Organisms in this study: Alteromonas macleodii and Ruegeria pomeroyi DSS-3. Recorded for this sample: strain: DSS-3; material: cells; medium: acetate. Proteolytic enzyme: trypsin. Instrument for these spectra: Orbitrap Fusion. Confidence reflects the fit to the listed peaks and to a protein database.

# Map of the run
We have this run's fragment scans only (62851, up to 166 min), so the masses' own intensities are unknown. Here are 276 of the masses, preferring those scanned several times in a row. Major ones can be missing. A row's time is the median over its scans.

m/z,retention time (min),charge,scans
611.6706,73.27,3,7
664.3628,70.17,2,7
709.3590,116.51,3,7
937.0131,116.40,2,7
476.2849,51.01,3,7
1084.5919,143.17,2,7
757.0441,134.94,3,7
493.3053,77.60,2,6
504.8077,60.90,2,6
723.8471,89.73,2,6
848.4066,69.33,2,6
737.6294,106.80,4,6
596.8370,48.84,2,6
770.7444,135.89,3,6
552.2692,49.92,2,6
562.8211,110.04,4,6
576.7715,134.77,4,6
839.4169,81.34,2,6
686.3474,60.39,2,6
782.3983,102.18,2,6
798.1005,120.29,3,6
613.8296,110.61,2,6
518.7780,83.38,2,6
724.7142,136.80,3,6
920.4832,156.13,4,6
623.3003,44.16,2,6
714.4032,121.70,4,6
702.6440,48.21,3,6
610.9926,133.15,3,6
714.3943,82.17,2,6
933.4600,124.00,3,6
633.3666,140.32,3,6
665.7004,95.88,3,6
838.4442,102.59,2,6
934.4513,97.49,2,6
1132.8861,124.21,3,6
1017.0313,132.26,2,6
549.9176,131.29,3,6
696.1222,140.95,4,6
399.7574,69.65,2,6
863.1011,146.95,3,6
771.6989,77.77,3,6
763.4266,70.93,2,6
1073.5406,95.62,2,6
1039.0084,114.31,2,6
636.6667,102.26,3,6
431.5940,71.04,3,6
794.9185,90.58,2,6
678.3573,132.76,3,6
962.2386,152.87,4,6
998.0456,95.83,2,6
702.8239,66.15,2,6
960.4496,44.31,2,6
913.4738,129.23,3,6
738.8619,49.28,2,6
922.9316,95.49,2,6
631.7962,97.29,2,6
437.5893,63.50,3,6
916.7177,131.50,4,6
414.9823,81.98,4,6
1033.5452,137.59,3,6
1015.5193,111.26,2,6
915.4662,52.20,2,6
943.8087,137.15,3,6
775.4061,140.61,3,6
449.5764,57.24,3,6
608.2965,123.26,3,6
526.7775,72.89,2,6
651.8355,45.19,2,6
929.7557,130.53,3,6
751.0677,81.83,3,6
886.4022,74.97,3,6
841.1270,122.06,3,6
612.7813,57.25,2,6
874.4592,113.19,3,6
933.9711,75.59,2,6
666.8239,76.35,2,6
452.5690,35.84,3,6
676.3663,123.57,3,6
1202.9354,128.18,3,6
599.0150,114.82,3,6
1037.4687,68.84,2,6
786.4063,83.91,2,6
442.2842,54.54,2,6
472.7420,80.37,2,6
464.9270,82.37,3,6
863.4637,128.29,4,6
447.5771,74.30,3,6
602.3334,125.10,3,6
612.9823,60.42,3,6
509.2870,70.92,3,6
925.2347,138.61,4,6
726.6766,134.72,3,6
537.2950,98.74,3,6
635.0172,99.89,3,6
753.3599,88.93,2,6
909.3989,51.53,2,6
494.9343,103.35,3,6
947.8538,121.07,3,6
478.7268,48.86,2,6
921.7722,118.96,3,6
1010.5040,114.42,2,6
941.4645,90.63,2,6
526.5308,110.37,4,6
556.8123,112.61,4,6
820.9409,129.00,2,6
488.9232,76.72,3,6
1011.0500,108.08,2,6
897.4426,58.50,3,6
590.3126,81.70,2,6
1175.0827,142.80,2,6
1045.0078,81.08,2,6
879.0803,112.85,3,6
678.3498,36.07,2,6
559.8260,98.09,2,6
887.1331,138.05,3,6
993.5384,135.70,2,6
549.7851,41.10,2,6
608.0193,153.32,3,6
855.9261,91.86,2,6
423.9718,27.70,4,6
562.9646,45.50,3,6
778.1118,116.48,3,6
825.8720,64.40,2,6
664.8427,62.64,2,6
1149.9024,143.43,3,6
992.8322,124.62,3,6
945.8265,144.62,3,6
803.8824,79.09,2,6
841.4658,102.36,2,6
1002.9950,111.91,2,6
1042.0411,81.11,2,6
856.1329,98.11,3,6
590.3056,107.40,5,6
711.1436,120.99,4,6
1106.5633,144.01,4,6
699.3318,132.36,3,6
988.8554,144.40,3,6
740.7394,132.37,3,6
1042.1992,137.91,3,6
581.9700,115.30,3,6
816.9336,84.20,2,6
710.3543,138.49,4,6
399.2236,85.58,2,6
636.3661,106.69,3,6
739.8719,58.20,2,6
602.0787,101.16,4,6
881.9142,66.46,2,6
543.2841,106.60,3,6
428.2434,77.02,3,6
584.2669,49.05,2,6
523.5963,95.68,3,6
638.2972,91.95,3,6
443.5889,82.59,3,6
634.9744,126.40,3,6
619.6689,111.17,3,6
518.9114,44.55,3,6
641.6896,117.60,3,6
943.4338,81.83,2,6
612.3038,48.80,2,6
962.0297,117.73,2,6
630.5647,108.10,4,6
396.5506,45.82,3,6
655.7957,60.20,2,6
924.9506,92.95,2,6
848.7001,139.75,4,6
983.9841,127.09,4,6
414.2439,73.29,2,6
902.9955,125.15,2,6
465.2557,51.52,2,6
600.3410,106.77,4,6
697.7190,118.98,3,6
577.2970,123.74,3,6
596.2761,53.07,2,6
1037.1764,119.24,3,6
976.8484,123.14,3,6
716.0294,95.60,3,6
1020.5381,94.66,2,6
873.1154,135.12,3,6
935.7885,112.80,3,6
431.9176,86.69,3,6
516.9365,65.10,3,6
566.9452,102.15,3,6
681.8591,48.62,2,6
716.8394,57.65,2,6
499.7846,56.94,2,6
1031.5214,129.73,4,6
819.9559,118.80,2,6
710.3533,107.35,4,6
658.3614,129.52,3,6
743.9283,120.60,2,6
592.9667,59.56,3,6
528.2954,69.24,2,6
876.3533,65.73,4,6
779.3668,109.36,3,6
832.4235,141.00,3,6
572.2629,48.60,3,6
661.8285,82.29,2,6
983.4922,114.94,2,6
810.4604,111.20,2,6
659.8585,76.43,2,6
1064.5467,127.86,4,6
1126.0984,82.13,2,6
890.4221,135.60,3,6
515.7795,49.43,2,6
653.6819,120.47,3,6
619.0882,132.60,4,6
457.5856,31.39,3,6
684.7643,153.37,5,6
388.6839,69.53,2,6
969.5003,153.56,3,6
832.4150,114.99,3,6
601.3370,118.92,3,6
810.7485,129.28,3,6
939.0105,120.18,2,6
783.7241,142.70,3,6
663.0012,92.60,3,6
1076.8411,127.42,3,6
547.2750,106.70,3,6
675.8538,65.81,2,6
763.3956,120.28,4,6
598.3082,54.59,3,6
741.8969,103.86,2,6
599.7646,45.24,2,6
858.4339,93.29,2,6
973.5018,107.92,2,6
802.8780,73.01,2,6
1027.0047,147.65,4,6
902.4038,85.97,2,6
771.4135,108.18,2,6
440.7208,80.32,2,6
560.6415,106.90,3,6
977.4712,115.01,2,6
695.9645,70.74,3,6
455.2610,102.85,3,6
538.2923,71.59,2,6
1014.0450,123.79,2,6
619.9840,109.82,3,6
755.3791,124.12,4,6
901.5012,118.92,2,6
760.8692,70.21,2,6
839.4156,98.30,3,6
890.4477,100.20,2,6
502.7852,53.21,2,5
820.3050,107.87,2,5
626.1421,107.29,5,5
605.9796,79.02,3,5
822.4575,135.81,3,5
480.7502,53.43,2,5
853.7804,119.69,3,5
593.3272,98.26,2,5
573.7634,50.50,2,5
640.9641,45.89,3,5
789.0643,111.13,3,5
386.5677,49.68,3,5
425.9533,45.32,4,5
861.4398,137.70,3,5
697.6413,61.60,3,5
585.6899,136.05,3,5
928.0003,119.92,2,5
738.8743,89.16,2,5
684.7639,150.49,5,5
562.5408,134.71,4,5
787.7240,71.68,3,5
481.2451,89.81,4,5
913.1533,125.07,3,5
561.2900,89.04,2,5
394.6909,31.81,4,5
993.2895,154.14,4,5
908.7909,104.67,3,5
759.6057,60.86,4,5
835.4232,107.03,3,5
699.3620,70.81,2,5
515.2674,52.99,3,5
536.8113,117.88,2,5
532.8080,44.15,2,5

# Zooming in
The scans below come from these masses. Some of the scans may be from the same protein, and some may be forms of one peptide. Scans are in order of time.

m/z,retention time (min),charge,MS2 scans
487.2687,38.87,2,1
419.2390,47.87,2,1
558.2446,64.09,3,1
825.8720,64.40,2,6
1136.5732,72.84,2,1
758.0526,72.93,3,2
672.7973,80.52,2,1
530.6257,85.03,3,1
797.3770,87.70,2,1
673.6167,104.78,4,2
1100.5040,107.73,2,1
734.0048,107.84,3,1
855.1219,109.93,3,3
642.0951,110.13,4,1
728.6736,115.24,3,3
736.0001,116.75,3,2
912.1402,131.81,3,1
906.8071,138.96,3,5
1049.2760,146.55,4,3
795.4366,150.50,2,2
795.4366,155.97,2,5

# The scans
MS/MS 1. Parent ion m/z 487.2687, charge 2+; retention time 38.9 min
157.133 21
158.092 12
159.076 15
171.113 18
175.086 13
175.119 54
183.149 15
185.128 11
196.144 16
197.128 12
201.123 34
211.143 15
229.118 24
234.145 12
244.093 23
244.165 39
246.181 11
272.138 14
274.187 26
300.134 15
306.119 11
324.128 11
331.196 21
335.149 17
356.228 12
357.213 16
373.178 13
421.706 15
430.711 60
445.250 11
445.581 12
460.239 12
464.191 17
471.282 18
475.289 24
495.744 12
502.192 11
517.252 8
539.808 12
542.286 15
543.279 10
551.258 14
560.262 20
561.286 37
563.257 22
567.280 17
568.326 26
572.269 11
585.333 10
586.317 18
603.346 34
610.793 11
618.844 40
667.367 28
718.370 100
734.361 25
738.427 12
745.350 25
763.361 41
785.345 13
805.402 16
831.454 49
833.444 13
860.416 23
Explained peaks:
  246.181 y2+
  356.228 y3-H2O+
  357.213 y3-NH3+
  475.289 y4+
  585.333 y5-H2O+
  586.317 y5-NH3+
  603.346 y5+
  718.370 y6+
  831.454 y7+
Rank 1: AALDQTQVK (0.99)

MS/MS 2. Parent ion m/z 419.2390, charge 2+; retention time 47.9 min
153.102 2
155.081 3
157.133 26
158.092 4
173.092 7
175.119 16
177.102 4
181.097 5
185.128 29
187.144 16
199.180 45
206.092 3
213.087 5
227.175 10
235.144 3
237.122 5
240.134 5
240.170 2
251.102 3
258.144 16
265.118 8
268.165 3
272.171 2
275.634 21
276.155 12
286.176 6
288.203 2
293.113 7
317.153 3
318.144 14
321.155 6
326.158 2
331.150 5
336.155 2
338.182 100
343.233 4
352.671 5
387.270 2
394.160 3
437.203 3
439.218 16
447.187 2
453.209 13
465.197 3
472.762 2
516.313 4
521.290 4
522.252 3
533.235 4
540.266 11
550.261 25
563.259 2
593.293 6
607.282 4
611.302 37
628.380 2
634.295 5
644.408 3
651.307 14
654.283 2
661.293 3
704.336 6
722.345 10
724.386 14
Explained peaks:
  199.180 a2+
  227.175 b2+
  258.144 y2-H2O+
  276.155 y2+
  318.144 internal ATY-H2O
  336.155 internal ATY
  394.160 internal TYE
  439.218 y3+
  465.197 internal ATYE
  522.252 y4-H2O+
  540.266 y4+
  593.293 y5-H2O+
  611.302 y5+
  724.386 y6+
Rank 1: LLATYEK (0.99)
Likely interfering peptide: LATPDYR/2 at m/z 418.22, with y1+ 175.119, b2+ 185.128, b3+ 286.176, y2+ 338.182, y3+ 453.209, y4+ 550.261, y5+ 651.307, y6+ 722.345

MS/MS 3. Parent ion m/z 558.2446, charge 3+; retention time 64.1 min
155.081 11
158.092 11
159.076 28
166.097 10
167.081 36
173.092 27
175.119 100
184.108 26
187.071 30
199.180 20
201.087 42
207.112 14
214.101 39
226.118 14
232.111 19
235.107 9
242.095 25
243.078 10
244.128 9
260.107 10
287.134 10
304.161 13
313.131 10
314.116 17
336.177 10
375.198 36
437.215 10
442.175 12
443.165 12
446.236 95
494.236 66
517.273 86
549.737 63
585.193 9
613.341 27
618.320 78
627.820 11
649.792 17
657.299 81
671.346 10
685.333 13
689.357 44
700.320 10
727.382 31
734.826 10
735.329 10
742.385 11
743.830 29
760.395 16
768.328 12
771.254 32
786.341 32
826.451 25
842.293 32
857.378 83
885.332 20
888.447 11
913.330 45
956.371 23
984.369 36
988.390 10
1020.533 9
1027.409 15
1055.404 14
Explained peaks:
  155.081 internal AT-H2O
  158.092 y1-NH3+
  159.076 a2+
  173.092 internal AT
  175.119 y1+
  187.071 b2+
  201.087 internal AE
  226.118 internal AAT-H2O
  232.111 internal C(+57.02)V-CO
  244.128 internal AAT
  260.107 internal C(+57.02)V
  287.134 y2-NH3+
  304.161 y2+
  336.177 y7-H2O++
  375.198 y3+
  446.236 y4+
  517.273 y5+
  618.320 y6+
  649.792 y13++
  671.346 y7-H2O+
  689.357 y7+
  700.320 y14++
  734.826 y15-H2O++
  735.329 y15-H2O++ isotope
  742.385 y8-H2O+
  743.830 y15++
  760.395 y8+
  771.254 b7+
  842.293 b8+
  885.332 a9+
  913.330 b9+
  956.371 a10+
  984.369 b10+
  1027.409 a11+
  1055.404 b11+
Rank 1: ADSTC(+57.02)VDAAAATAAAER with a sodium ion in place of a proton (+21.982 Da); the site is not settled (0.90)

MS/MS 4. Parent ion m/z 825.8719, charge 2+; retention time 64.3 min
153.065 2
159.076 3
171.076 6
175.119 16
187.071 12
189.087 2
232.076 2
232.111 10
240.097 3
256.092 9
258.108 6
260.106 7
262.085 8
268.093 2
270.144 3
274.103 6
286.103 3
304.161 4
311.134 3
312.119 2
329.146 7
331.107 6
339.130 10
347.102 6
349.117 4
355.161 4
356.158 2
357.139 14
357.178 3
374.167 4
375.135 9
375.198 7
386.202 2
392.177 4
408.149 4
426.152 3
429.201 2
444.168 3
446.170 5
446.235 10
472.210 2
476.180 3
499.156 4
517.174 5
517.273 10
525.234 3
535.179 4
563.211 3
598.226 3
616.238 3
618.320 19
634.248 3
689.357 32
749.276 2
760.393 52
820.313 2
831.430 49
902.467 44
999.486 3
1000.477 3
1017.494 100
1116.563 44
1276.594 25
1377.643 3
Compared with scan 3, the neutral mass is about 21.98 Da lighter. The peaks in common include that scan's y1+, y2+, y3+, y4+, y5+, y6+, y7+ and y8+. Shifted by that mass: that scan's b7+ to 749.276, b8+ to 820.313.
Explained peaks:
  159.076 a2+
  171.076 internal ST-H2O
  175.119 y1+
  187.071 b2+
  189.087 internal ST
  232.111 internal C(+57.02)V-CO
  256.092 b3-H2O+
  258.108 internal DAA
  260.106 internal C(+57.02)V
  262.085 internal TC(+57.02)
  274.103 b3+
  304.161 y2+
  329.146 internal DAAA
  331.107 internal STC(+57.02)-H2O
  349.117 internal STC(+57.02)
  357.139 b4-H2O+
  357.178 internal VDAA
  375.135 internal C(+57.02)VD
  375.198 y3+
  446.170 internal C(+57.02)VDA
  446.235 y4+
  476.180 internal TC(+57.02)VD
  517.174 b5-H2O+
  517.273 y5+
  535.179 b5+
  616.238 b6-H2O+
  618.320 y6+
  634.248 b6+
  689.357 y7+
  749.276 b7+
  760.393 y8+
  820.313 b8+
  831.430 y9+
  902.467 y10+
  999.486 y11-H2O+
  1000.477 y11-NH3+
  1017.494 y11+
  1116.563 y12+
  1276.594 y13+
  1377.643 y14+
Rank 1: ADSTC(+57.02)VDAAAATAAAER (0.99)

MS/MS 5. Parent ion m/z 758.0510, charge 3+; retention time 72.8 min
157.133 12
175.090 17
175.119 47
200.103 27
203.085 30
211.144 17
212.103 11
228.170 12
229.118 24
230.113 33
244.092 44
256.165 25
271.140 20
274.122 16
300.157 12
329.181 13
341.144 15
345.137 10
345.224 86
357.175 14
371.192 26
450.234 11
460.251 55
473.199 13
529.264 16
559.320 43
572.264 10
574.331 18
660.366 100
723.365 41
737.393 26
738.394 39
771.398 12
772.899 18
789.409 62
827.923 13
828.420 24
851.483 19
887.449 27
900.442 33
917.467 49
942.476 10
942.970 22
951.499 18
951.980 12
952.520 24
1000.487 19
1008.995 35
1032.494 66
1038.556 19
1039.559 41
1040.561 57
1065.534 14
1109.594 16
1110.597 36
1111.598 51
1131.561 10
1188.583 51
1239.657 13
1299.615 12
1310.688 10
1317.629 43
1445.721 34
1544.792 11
Explained peaks:
  175.119 y1+
  212.103 internal QT-H2O
  228.170 a3+
  229.118 internal LD
  230.113 internal QT
  244.092 internal DQ
  256.165 b3+
  300.157 internal ALD
  329.181 internal TQV
  345.137 internal DQT
  345.224 y3+
  357.175 internal LDQ
  371.192 b4+
  450.234 y8-H2O++
  460.251 y4+
  473.199 internal DQTQ
  559.320 y5+
  660.366 y6+
  723.365 y13++
  771.398 y7-H2O+
  772.899 y14++
  789.409 y7+
  827.923 y15-H2O++
  828.420 y15-NH3++
  887.449 y16++
  900.442 y8-NH3+
  917.467 y8+
  942.476 y17-H2O++
  942.970 y17-NH3++
  1000.487 y18-NH3++
  1008.995 y18++
  1032.494 y9+
  1065.534 y19++
  1131.561 y10+
  1188.583 y11+
  1299.615 y12-H2O+
  1317.629 y12+
  1445.721 y13+
  1544.792 y14+
Rank 1: AALDQTQVKEGVDQETVDAVR (0.99)

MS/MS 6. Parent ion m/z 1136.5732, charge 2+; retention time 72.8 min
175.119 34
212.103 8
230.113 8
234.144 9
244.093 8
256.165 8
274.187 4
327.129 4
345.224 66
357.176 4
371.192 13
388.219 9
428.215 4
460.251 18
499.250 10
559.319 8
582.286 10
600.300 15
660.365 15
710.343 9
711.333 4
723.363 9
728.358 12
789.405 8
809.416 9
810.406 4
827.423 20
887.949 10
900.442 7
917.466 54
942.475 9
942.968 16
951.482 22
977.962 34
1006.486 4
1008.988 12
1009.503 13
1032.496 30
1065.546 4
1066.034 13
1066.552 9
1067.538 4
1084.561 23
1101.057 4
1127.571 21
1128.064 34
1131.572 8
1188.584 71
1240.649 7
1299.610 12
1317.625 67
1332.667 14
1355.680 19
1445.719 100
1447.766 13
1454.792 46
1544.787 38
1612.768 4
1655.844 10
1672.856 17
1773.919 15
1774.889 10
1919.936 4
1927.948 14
Same neutral mass as scan 5, at another charge and at about the same time. Recurring here: that scan's y10+, y11+, y12+, y13+, y13++, y14+, y18++ and y19++.
Explained peaks:
  175.119 y1+
  212.103 internal QT-H2O
  230.113 internal QT
  244.093 internal DQ
  256.165 b3+
  274.187 y2+
  345.224 y3+
  357.176 internal LDQ
  371.192 b4+
  428.215 internal ALDQ
  460.251 y4+
  499.250 b5+
  559.319 y5+
  582.286 b6-H2O+
  600.300 b6+
  660.365 y6+
  710.343 b7-H2O+
  711.333 b7-NH3+
  723.363 y13++
  728.358 b7+
  789.405 y7+
  809.416 b8-H2O+
  810.406 b8-NH3+
  827.423 b8+
  900.442 y8-NH3+
  917.466 y8+
  942.475 y17-H2O++
  942.968 y17-NH3++
  951.482 y17++
  1008.988 y18++
  1032.496 y9+
  1065.546 y19++
  1066.552 b10-H2O+
  1067.538 b10-NH3+
  1084.561 b10+
  1101.057 y20++
  1127.571 prec-H2O++
  1128.064 prec-NH3++
  1131.572 y10+
  1188.584 y11+
  1240.649 b12+
  1299.610 y12-H2O+
  1317.625 y12+
  1355.680 b13+
  1445.719 y13+
  1544.787 y14+
  1612.768 b15+
  1672.856 y15+
Rank 1: AALDQTQVKEGVDQETVDAVR (0.99)

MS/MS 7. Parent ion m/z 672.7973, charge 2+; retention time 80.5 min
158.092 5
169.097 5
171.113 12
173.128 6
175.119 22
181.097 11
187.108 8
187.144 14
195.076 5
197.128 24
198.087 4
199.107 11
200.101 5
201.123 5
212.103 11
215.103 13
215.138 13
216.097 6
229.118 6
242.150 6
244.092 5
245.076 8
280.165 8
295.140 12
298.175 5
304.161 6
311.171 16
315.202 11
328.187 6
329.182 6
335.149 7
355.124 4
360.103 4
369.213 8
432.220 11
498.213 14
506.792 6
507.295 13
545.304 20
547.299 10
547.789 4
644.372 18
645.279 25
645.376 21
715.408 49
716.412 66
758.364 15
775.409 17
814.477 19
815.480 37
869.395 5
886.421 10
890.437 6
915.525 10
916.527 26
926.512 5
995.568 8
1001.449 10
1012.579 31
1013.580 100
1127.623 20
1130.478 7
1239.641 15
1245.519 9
Explained peaks:
  158.092 y1-NH3+
  175.119 y1+
  187.108 a2+
  215.103 b2+
  335.149 y2+
  498.213 y3+
  645.279 y4+
  758.364 y5+
  869.395 y6-NH3+
  886.421 y6+
  1001.449 y7+
  1245.519 y9+
Rank 1: VDEDQLFYC(+57.02)R (0.99)

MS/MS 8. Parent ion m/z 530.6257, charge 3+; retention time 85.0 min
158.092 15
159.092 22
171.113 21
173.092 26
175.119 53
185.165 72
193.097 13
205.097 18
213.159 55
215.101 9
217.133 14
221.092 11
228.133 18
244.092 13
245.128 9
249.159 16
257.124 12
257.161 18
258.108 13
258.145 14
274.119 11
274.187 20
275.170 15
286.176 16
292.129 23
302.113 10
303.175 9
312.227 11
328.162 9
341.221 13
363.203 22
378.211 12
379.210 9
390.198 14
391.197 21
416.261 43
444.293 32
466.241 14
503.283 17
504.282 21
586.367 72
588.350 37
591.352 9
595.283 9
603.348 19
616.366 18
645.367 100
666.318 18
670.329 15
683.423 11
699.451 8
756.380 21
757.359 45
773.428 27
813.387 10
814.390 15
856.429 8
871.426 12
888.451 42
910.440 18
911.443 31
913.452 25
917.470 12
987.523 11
Explained peaks:
  158.092 y1-NH3+
  175.119 y1+
  185.165 a2+
  213.159 b2+
  228.133 internal VAG
  257.161 y2-NH3+
  258.145 internal SGI
  274.187 y2+
  292.129 internal AGY
  312.227 b3+
  378.211 y8-H2O++
  391.197 internal VAGY
  444.293 y4+
  588.350 y6+
  603.348 b6+
  645.367 y7+
  773.428 y8+
  871.426 y9-NH3+
  888.451 y9+
  987.523 y10+
Rank 1: LVVAGYVDQGGSGIVR (0.99)
Likely interfering peptide: TAIVTGSNSGIGLGIAR/3 at m/z 529.63, with b2+ 173.092, b3+ 286.176, y4+ 416.261, y6+ 586.367, y7+ 699.451

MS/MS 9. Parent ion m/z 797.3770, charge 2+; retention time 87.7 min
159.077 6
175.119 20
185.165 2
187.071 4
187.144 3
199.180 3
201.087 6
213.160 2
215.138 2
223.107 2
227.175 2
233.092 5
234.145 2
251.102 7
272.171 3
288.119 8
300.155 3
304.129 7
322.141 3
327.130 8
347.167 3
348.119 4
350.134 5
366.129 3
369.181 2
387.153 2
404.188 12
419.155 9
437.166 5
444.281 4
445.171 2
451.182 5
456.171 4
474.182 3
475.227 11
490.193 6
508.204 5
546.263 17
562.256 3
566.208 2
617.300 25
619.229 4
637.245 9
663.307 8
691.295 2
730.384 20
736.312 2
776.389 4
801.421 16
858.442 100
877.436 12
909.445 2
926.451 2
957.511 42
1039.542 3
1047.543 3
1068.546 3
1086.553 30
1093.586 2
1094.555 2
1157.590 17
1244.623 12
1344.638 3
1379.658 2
Explained peaks:
  159.077 a2+
  175.119 y1+
  187.071 b2+
  201.087 internal AE
  223.107 internal YS-CO
  233.092 internal YS-H2O
  251.102 internal YS
  288.119 internal SAE
  300.155 internal AEV
  322.141 a3+
  347.167 y3+
  348.119 internal DYS-H2O
  350.134 b3+
  366.129 internal DYS
  404.188 y4+
  419.155 b4-H2O+
  437.166 b4+
  451.182 internal YSAE
  475.227 y5+
  490.193 b5-H2O+
  508.204 b5+
  546.263 y6+
  617.300 y7+
  619.229 b6-H2O+
  637.245 b6+
  730.384 y8+
  736.312 b7+
  801.421 y9+
  858.442 y10+
  957.511 y11+
  1068.546 y12-H2O+
  1086.553 y12+
  1157.590 y13+
  1244.623 y14+
Rank 1: ADYSAEVGALAAAGGDR (0.99)
Likely interfering peptide: QAAELRQELANDGITITNTGDR/3 at m/z 796.07, with y5+ 562.256, y6+ 663.307, y7+ 776.389, y8+ 877.436, y10+ 1047.543

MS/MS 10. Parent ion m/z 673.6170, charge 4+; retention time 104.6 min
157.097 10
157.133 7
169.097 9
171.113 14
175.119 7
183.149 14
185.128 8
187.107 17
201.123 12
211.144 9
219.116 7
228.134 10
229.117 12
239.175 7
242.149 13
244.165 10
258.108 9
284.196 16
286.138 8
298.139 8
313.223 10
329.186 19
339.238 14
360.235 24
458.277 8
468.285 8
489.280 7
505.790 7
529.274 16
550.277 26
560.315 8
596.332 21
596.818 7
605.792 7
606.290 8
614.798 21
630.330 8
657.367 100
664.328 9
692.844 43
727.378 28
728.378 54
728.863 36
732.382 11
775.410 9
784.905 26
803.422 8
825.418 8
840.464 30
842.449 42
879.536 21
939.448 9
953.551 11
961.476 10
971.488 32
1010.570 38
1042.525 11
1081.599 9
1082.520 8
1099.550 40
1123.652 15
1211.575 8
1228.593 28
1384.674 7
Explained peaks:
  157.097 internal GV
  157.133 internal LA-CO
  169.097 internal AP
  171.113 b2+
  183.149 internal IP-CO
  185.128 internal LA
  201.123 internal VE-CO
  211.144 internal IP
  228.134 internal AGV
  229.117 internal VE
  242.149 internal LAG
  258.108 internal EQ
  284.196 b3+
  286.138 internal GVE
  298.139 internal PAE
  329.186 y6++
  339.238 internal PLK
  360.235 y3+
  489.280 y4+
  505.790 b9++
  550.277 y11++
  560.315 y5+
  605.792 y12-H2O++
  606.290 y12-NH3++
  614.798 y12++
  657.367 y6+
  664.328 y13++
  692.844 y14++
  727.378 internal PLKEQM
  784.905 y16++
  803.422 y23+++
  825.418 y8-NH3+
  842.449 y8+
  879.536 b8+
  971.488 y9+
  1010.570 b9+
  1042.525 y10+
  1082.520 y11-NH3+
  1099.550 y11+
  1123.652 b10+
  1228.593 y12+
  1384.674 y14+
Rank 1: LGIPLKEQMILAGVEGAENAPAEGRK (0.99)

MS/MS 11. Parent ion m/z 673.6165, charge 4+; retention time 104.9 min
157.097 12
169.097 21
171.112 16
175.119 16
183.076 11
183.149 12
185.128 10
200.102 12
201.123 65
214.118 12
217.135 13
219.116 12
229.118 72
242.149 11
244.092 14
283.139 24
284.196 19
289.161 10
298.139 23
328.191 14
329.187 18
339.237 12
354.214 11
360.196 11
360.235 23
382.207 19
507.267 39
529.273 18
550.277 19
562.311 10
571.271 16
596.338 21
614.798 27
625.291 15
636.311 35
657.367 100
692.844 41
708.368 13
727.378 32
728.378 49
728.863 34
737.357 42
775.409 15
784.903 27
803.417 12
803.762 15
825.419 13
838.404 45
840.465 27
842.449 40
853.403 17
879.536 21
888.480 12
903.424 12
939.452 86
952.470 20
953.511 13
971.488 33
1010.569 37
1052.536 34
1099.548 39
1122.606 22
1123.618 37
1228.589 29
The same precursor as scan 10 and at about the same time. The peaks in common include scan 10's y9+, y11+, y11++, y12+, y12++, y14++, y16++ and y23+++.
Explained peaks:
  171.112 b2+
  242.149 internal LAG
  283.139 internal NAP
  284.196 b3+
  298.139 internal PAE
  329.187 y6++
  339.237 internal PLK
  360.235 y3+
  550.277 y11++
  596.338 internal PLKEQ
  614.798 y12++
  657.367 y6+
  692.844 y14++
  727.378 internal PLKEQM
  784.903 y16++
  803.417 y23+++
  825.419 y8-NH3+
  842.449 y8+
  879.536 b8+
  971.488 y9+
  1010.569 b9+
  1099.548 y11+
  1228.589 y12+
Rank 1: LGIPLKEQMILAGVEGAENAPAEGRK (0.90)

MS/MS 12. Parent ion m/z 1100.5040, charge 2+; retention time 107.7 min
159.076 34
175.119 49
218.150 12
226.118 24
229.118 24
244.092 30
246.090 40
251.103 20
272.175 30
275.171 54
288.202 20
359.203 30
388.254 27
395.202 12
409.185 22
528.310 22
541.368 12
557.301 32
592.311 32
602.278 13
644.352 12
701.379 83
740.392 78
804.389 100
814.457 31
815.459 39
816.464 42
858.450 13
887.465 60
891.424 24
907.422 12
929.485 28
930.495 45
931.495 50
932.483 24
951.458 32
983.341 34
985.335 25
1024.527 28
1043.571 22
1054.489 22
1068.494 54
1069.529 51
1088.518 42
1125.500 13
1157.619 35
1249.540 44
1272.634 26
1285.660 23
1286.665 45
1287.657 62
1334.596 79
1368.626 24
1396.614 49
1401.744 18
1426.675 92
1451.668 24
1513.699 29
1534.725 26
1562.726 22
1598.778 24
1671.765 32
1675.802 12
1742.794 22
Explained peaks:
  159.076 b2+
  218.150 y2+
  275.171 y3+
  388.254 y4+
  528.310 y6-CH4SO+
  592.311 y6+
  602.278 b7+
  740.392 y8-CH4SO+
  804.389 y8+
  887.465 y9-CH4SO+
  951.458 y9+
  1088.518 y10+
  1249.540 b12+
  1272.634 y12-CH4SO+
  1368.626 a13+
  1396.614 b13+
  1451.668 y13+
  1534.725 y14-CH4SO+
Rank 1: SAIDSGAFDTFHFPDGM(+15.99)IGAK (0.99)
Likely interfering peptide: WIGTAGTSPFGAYGYNPEGVR/2 at m/z 1100.53, with y1+ 175.119, y5+ 557.301, y8+ 891.424, y9+ 1054.489, y13+ 1426.675, y14+ 1513.699, y16+ 1671.765

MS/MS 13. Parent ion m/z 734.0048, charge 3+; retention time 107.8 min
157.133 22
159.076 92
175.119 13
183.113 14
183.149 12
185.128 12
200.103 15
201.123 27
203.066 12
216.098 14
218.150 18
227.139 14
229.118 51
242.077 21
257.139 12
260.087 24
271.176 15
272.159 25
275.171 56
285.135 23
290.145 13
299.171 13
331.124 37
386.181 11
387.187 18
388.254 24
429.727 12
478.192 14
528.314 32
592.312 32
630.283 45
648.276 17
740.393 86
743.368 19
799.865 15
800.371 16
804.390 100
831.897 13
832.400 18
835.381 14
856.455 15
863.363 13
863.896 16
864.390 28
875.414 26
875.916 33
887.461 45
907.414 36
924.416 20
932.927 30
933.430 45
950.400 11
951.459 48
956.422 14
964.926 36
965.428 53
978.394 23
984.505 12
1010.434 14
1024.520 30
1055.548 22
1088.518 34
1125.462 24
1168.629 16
The same neutral mass as scan 12, in a different charge state and at about the same time. The peaks in common include scan 12's b2+, y2+, y3+, y4+, y6+, y8+, y9+ and y10+.
Explained peaks:
  157.133 internal AI-CO
  159.076 b2+
  185.128 internal AI
  201.123 y2-NH3+
  203.066 internal DS
  216.098 internal SGA
  218.150 y2+
  229.118 internal ID
  242.077 internal DSG-H2O
  257.139 internal FH-CO
  260.087 internal DSG
  272.159 b3+
  275.171 y3+
  285.135 internal FH
  331.124 internal DSGA
  386.181 internal TFH
  387.187 b4+
  388.254 y4+
  528.314 y6-CH4SO+
  592.312 y6+
  740.393 y8-CH4SO+
  799.865 y14++
  800.371 y14++ isotope
  804.390 y8+
  831.897 y16-CH4SO++
  832.400 y16-CH4SO++ isotope
  835.381 y15++
  863.896 y16++
  875.414 y17-CH4SO++
  875.916 y17-CH4SO++ isotope
  887.461 y9-CH4SO+
  907.414 y17++
  932.927 y18-CH4SO++
  933.430 y18-CH4SO++ isotope
  951.459 y9+
  964.926 y18++
  965.428 b10+
  1024.520 y10-CH4SO+
  1088.518 y10+
Rank 1: SAIDSGAFDTFHFPDGM(+15.99)IGAK (0.99)

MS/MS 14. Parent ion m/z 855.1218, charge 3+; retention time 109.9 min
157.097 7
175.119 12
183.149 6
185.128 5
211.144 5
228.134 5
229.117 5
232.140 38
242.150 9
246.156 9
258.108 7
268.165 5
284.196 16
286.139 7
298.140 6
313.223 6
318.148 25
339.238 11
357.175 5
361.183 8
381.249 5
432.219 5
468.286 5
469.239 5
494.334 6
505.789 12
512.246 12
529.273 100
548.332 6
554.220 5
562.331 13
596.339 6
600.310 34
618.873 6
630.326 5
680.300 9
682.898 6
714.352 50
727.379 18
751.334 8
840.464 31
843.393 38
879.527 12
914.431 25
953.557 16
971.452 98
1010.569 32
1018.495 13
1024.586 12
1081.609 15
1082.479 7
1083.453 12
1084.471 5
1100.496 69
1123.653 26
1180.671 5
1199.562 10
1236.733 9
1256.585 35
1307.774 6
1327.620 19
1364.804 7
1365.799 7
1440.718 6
Against scan 11, the neutral mass is about 128.09 Da lighter. Shared peaks include scan 11's b3+, b8+ and b9+. Shifted by that mass: that scan's y3+ to 232.140 (y2+ here), y6+ to 529.273 (y5+ here), y8+ to 714.352 (y7+ here), y9+ to 843.393 (y8+ here), y11+ to 971.452 (y10+ here).
Explained peaks:
  157.097 internal GV
  175.119 y1+
  183.149 internal IP-CO
  185.128 internal LA
  211.144 internal IP
  228.134 internal AGV
  229.117 internal VE
  232.140 y2+
  242.150 internal LAG
  258.108 internal EQ
  268.165 internal GIP
  284.196 b3+
  286.139 internal GVE
  298.140 internal PAE
  339.238 internal PLK
  357.175 internal AGVE
  361.183 y3+
  381.249 b4+
  432.219 y4+
  494.334 b5+
  505.789 b9++
  512.246 y5-NH3+
  529.273 y5+
  562.331 b10++
  596.339 internal PLKEQ
  600.310 y6+
  618.873 b11++
  682.898 b13++
  714.352 y7+
  727.379 internal PLKEQM
  843.393 y8+
  879.527 b8+
  914.431 y9+
  971.452 y10+
  1010.569 b9+
  1082.479 y11-H2O+
  1100.496 y11+
  1123.653 b10+
  1199.562 y12+
  1236.733 b11+
  1256.585 y13+
  1307.774 b12+
  1327.620 y14+
  1364.804 b13+
  1365.799 b13+ isotope
  1440.718 y15+
Rank 1: LGIPLKEQMILAGVEGAENAPAEGR (0.99)

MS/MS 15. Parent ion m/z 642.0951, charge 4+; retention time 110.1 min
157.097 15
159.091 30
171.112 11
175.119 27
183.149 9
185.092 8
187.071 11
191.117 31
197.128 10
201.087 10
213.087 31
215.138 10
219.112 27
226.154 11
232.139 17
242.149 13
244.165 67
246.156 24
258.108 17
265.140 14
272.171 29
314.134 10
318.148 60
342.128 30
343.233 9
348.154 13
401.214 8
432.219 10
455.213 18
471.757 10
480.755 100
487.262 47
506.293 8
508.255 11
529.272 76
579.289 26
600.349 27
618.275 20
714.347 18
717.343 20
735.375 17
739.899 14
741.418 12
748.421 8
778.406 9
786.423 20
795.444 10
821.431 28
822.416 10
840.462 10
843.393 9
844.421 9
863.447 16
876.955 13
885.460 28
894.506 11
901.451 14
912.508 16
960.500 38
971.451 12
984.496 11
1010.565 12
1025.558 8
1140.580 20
Explained peaks:
  171.112 b2+
  175.119 y1+
  232.139 y2+
  265.140 y5++
  432.219 y4+
  529.272 y5+
  714.347 y7+
  843.393 y8+
  971.451 y10+
  1010.565 b9+
  1140.580 y22++
Rank 1: LGIPLKEQMILAGVEGAENAPAEGR via the M+2 peak (0.90)

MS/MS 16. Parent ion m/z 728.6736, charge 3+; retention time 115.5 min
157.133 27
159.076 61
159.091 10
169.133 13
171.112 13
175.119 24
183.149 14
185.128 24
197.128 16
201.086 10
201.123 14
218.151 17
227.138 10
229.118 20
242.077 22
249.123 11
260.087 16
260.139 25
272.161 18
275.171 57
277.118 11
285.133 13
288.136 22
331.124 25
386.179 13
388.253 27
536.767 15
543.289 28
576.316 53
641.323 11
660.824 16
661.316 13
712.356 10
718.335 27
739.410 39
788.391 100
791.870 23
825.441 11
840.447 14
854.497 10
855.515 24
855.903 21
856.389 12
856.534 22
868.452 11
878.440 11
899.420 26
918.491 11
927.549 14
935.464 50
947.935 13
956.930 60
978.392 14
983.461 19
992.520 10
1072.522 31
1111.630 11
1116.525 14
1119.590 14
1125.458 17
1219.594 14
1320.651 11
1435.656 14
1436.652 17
Against scan 13, this peptide measures about 15.99 Da lighter. Shared peaks include that scan's b2+, b3+, y2+, y3+ and y4+. Shifted by that mass, divided by the ion's charge: scan 13's y6+ to 576.316, y8+ to 788.391, y9+ to 935.464, y10+ to 1072.522, y14++ to 791.870.
Explained peaks:
  157.133 internal AI-CO
  159.076 b2+
  171.112 internal IG
  185.128 internal AI
  201.123 y2-NH3+
  218.151 y2+
  229.118 internal ID
  242.077 internal DSG-H2O
  249.123 internal TF
  260.087 internal DSG
  272.161 b3+
  275.171 y3+
  285.133 internal FH
  331.124 internal DSGA
  388.253 y4+
  536.767 y10++
  576.316 y6+
  660.824 y12++
  718.335 y13++
  788.391 y8+
  791.870 y14++
  855.903 y16++
  899.420 y17++
  935.464 y9+
  947.935 y18-H2O++
  956.930 y18++
  1072.522 y10+
  1219.594 y11+
  1320.651 y12+
  1435.656 y13+
  1436.652 y13+ isotope
Rank 1: SAIDSGAFDTFHFPDGMIGAK (0.99)

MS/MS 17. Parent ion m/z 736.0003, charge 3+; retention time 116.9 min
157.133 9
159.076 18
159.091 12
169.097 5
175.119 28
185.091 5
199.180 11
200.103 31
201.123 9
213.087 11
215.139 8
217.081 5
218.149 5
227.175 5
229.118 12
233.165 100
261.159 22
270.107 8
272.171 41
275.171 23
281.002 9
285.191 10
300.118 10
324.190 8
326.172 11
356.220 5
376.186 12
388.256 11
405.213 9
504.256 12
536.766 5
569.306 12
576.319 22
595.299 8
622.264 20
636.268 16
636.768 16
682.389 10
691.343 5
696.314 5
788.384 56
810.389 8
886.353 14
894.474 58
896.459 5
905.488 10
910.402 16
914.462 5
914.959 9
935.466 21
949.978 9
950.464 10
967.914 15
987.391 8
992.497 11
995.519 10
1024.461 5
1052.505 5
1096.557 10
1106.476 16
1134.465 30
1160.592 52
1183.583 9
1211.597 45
Relative to scan 16, this peptide measures about 21.98 Da heavier. The peaks in common include scan 16's b2+, y2+, y3+, y4+, y6+, y8+, y9+ and y10++. Shifted by that mass, divided by the ion's charge: that scan's y17++ to 910.402, y18++ to 967.914.
Explained peaks:
  159.076 b2+
  201.123 y2-NH3+
  218.149 y2+
  270.107 internal PDG
  275.171 y3+
  388.256 y4+
  536.766 y10++
  576.319 y6+
  636.268 b12++
  636.768 b12++ isotope
  691.343 y7+
  788.384 y8+
  886.353 b9+
  910.402 y17++
  935.466 y9+
  967.914 y18++
  987.391 b10+
  1024.461 y19++
  1106.476 a11+
  1134.465 b11+
Rank 1: SAIDSGAFDTFHFPDGMIGAK and a sodium ion in place of a proton (+21.982 Da), position not fixed by the fragments (0.90)

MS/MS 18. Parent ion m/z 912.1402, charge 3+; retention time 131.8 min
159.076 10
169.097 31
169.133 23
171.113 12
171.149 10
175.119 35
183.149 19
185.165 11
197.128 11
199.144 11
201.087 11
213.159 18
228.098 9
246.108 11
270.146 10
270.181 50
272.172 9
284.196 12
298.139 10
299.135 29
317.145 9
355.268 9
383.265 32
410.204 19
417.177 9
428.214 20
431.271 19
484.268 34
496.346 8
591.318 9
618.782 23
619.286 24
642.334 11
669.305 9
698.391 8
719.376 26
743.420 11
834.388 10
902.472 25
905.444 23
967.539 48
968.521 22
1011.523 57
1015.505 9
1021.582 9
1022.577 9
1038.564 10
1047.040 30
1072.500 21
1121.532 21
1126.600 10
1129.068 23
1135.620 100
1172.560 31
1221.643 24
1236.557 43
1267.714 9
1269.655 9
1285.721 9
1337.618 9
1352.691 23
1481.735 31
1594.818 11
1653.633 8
Explained peaks:
  171.113 b2+
  270.181 b3+
  355.268 a4+
  383.265 b4+
  496.346 b5+
  591.318 y5+
  618.782 y12++
  619.286 y12++ isotope
  669.305 y13++
  719.376 y7+
  834.388 y8+
  905.444 y9+
  1172.560 y12-CH4SO+
  1236.557 y12+
  1337.618 y13+
Rank 1: IGVILGFTGPIESLTPSM(+15.99)ADGAELAMK (0.90)
Likely interfering peptide: LGLMAQTGDAGGPVIDDQGTVVGMLLPAPATGQQLPR/4 at m/z 911.98, with y1+ 175.119, y2+ 272.172, b3+ 284.196, y6+ 698.391, y10+ 1038.564, y11+ 1135.620

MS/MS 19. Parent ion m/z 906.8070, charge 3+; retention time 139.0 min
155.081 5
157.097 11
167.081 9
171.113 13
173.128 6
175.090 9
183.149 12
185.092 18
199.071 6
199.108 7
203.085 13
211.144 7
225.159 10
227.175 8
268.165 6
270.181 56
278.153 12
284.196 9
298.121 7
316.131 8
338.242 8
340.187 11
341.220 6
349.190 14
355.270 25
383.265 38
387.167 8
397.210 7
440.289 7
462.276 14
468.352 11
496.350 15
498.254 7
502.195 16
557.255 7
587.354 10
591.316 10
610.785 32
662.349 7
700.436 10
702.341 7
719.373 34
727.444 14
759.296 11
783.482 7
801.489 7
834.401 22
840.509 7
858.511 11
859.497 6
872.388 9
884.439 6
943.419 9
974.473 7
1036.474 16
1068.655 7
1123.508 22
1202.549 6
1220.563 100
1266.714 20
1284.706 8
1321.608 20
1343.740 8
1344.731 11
Relative to scan 18, the neutral mass is about 16.00 Da lighter. The peaks in common include that scan's b2+, b3+, b4+, b5+, y5+, y7+ and y8+. Moved by the same mass, divided by the ion's charge: that scan's y12+ to 1220.563, y12++ to 610.785, y13+ to 1321.608.
Explained peaks:
  155.081 internal GP
  157.097 internal GV
  167.081 internal PS-H2O
  171.113 b2+
  175.090 internal MA-CO
  183.149 internal PI-CO
  185.092 internal PS
  199.108 internal TP
  203.085 internal MA
  211.144 internal PI
  227.175 internal IL
  268.165 internal GPI
  270.181 b3+
  278.153 y2+
  284.196 internal ILG
  298.121 internal PSM-H2O
  316.131 internal PSM
  340.187 internal PIE
  349.190 y3+
  355.270 a4+
  383.265 b4+
  387.167 internal PSMA
  397.210 internal GPIE
  462.276 y4+
  468.352 a5+
  496.350 b5+
  502.195 internal PSMAD
  591.316 y5+
  610.785 y12++
  662.349 y6+
  700.436 b7+
  702.341 y7-NH3+
  719.373 y7+
  783.482 b8-H2O+
  801.489 b8+
  834.401 y8+
  858.511 b9+
  1036.474 y10+
  1123.508 y11+
  1202.549 y12-H2O+
  1220.563 y12+
  1266.714 b13-H2O+
  1284.706 b13+
  1321.608 y13+
Rank 1: IGVILGFTGPIESLTPSMADGAELAMK (0.99)

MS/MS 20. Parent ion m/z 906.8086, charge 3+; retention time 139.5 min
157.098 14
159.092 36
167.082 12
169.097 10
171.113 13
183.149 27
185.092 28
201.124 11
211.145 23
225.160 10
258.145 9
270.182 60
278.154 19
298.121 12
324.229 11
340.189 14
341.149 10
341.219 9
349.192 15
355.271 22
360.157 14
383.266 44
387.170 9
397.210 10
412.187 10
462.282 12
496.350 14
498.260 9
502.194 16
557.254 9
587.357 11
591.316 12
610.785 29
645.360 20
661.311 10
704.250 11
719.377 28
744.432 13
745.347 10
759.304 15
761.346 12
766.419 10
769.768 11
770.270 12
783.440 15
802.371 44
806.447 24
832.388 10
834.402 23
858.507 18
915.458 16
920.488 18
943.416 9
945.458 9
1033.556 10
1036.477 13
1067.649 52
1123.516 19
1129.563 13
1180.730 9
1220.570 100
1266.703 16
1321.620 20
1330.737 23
The same precursor as scan 19. The peaks in common include scan 19's y5+, y7+, y8+, y10+, y11+, y12+, y12++ and y13+.
Explained peaks:
  171.113 b2+
  270.182 b3+
  278.154 y2+
  340.189 internal PIE
  349.192 y3+
  355.271 a4+
  383.266 b4+
  387.170 internal PSMA
  397.210 internal GPIE
  462.282 y4+
  496.350 b5+
  502.194 internal PSMAD
  591.316 y5+
  610.785 y12++
  661.311 y13++
  719.377 y7+
  834.402 y8+
  858.507 b9+
  1036.477 y10+
  1123.516 y11+
  1220.570 y12+
  1266.703 b13-H2O+
  1321.620 y13+
Rank 1: IGVILGFTGPIESLTPSMADGAELAMK (0.99)

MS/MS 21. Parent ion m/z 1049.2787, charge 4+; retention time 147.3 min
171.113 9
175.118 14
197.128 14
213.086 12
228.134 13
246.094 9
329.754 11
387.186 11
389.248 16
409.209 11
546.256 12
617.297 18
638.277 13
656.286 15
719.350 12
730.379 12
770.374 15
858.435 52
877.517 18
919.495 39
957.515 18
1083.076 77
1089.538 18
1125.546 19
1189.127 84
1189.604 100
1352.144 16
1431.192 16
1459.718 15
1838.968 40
Explained peaks: no ion series assigned
Rank 1: unidentified

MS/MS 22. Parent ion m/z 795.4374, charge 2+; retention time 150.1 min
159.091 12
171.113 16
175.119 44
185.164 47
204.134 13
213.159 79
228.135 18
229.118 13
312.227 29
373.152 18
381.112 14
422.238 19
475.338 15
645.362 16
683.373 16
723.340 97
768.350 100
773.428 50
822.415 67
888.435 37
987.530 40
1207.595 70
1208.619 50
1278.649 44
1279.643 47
The same neutral mass as scan 8, at another charge, but 65 min later. Recurring here: scan 8's b2+, b3+, y1+, y7+, y8+ and y10+.
Explained peaks:
  171.113 internal VA
  175.119 y1+
  185.164 a2+
  213.159 b2+
  228.135 internal VAG
  312.227 b3+
  645.362 y7+
  773.428 y8+
  987.530 y10+
  1207.595 y12+
  1278.649 y13+
  1279.643 y13+ isotope
Rank 1: LVVAGYVDQGGSGIVR (0.90)

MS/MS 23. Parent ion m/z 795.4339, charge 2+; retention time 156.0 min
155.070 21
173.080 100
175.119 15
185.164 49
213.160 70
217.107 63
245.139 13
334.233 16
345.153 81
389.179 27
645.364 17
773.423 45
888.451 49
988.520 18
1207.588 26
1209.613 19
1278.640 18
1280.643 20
The same neutral mass as scan 8, in a different charge state, but 71 min later. The peaks in common include that scan's b2+, y1+, y7+, y8+ and y9+.
Explained peaks:
  175.119 y1+
  185.164 a2+
  213.160 b2+
  645.364 y7+
  773.423 y8+
  888.451 y9+
  1278.640 y13+
Rank 1: LVVAGYVDQGGSGIVR (0.90)

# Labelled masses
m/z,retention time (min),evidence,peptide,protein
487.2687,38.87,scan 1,AALDQTQVK,sufB
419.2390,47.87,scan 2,LLATYEK,sufB
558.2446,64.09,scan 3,"ADSTC(+57.02)VDAAAATAAAER and a sodium ion in place of a proton (+21.982 Da), position not fixed by the fragments","Branched-chain amino acid ABC transporter, periplasmic substrate-binding protein (Q5LS31)"
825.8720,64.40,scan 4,ADSTC(+57.02)VDAAAATAAAER,"Branched-chain amino acid ABC transporter, periplasmic substrate-binding protein (Q5LS31)"
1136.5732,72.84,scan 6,AALDQTQVKEGVDQETVDAVR,sufB
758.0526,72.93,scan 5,AALDQTQVKEGVDQETVDAVR,sufB
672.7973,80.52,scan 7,VDEDQLFYC(+57.02)R,sufB
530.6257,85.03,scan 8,LVVAGYVDQGGSGIVR,"Branched-chain amino acid ABC transporter, periplasmic substrate-binding protein (Q5LS31)"
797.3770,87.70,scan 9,ADYSAEVGALAAAGGDR,"Branched-chain amino acid ABC transporter, periplasmic substrate-binding protein (Q5LS31)"
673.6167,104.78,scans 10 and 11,LGIPLKEQMILAGVEGAENAPAEGRK,sufB
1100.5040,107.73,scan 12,SAIDSGAFDTFHFPDGM(+15.99)IGAK,"Branched-chain amino acid ABC transporter, periplasmic substrate-binding protein (Q5LS31)"
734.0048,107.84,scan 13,SAIDSGAFDTFHFPDGM(+15.99)IGAK,"Branched-chain amino acid ABC transporter, periplasmic substrate-binding protein (Q5LS31)"
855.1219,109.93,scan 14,LGIPLKEQMILAGVEGAENAPAEGR,sufB
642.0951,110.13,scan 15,LGIPLKEQMILAGVEGAENAPAEGR via the M+2 peak,sufB
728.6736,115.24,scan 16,SAIDSGAFDTFHFPDGMIGAK,"Branched-chain amino acid ABC transporter, periplasmic substrate-binding protein (Q5LS31)"
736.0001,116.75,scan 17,SAIDSGAFDTFHFPDGMIGAK with a sodium ion in place of a proton (+21.982 Da); the site is not settled,"Branched-chain amino acid ABC transporter, periplasmic substrate-binding protein (Q5LS31)"
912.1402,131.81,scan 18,IGVILGFTGPIESLTPSM(+15.99)ADGAELAMK,"Branched-chain amino acid ABC transporter, periplasmic substrate-binding protein (Q5LS31)"
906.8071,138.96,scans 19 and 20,IGVILGFTGPIESLTPSMADGAELAMK,"Branched-chain amino acid ABC transporter, periplasmic substrate-binding protein (Q5LS31)"
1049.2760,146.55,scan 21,not assigned,-
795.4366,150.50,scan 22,LVVAGYVDQGGSGIVR,"Branched-chain amino acid ABC transporter, periplasmic substrate-binding protein (Q5LS31)"
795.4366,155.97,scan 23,LVVAGYVDQGGSGIVR,"Branched-chain amino acid ABC transporter, periplasmic substrate-binding protein (Q5LS31)"

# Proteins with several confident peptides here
- Scans 1, 2, 5, 6, 7, 10, 11, 14 and 15: 6 peptides of FeS assembly protein SufB (sufB, Q5LRV0). These scans cover residues 2-22, 117-149 and 451-460 of its 506 residues.
- Scans 3, 4, 8, 9, 12, 13, 16, 17, 18, 19, 20, 22 and 23: 5 peptides of Branched-chain amino acid ABC transporter, periplasmic substrate-binding protein (SPO1939, Q5LS31). These scans cover residues 29-55, 74-90 and 208-261 of its 397 residues.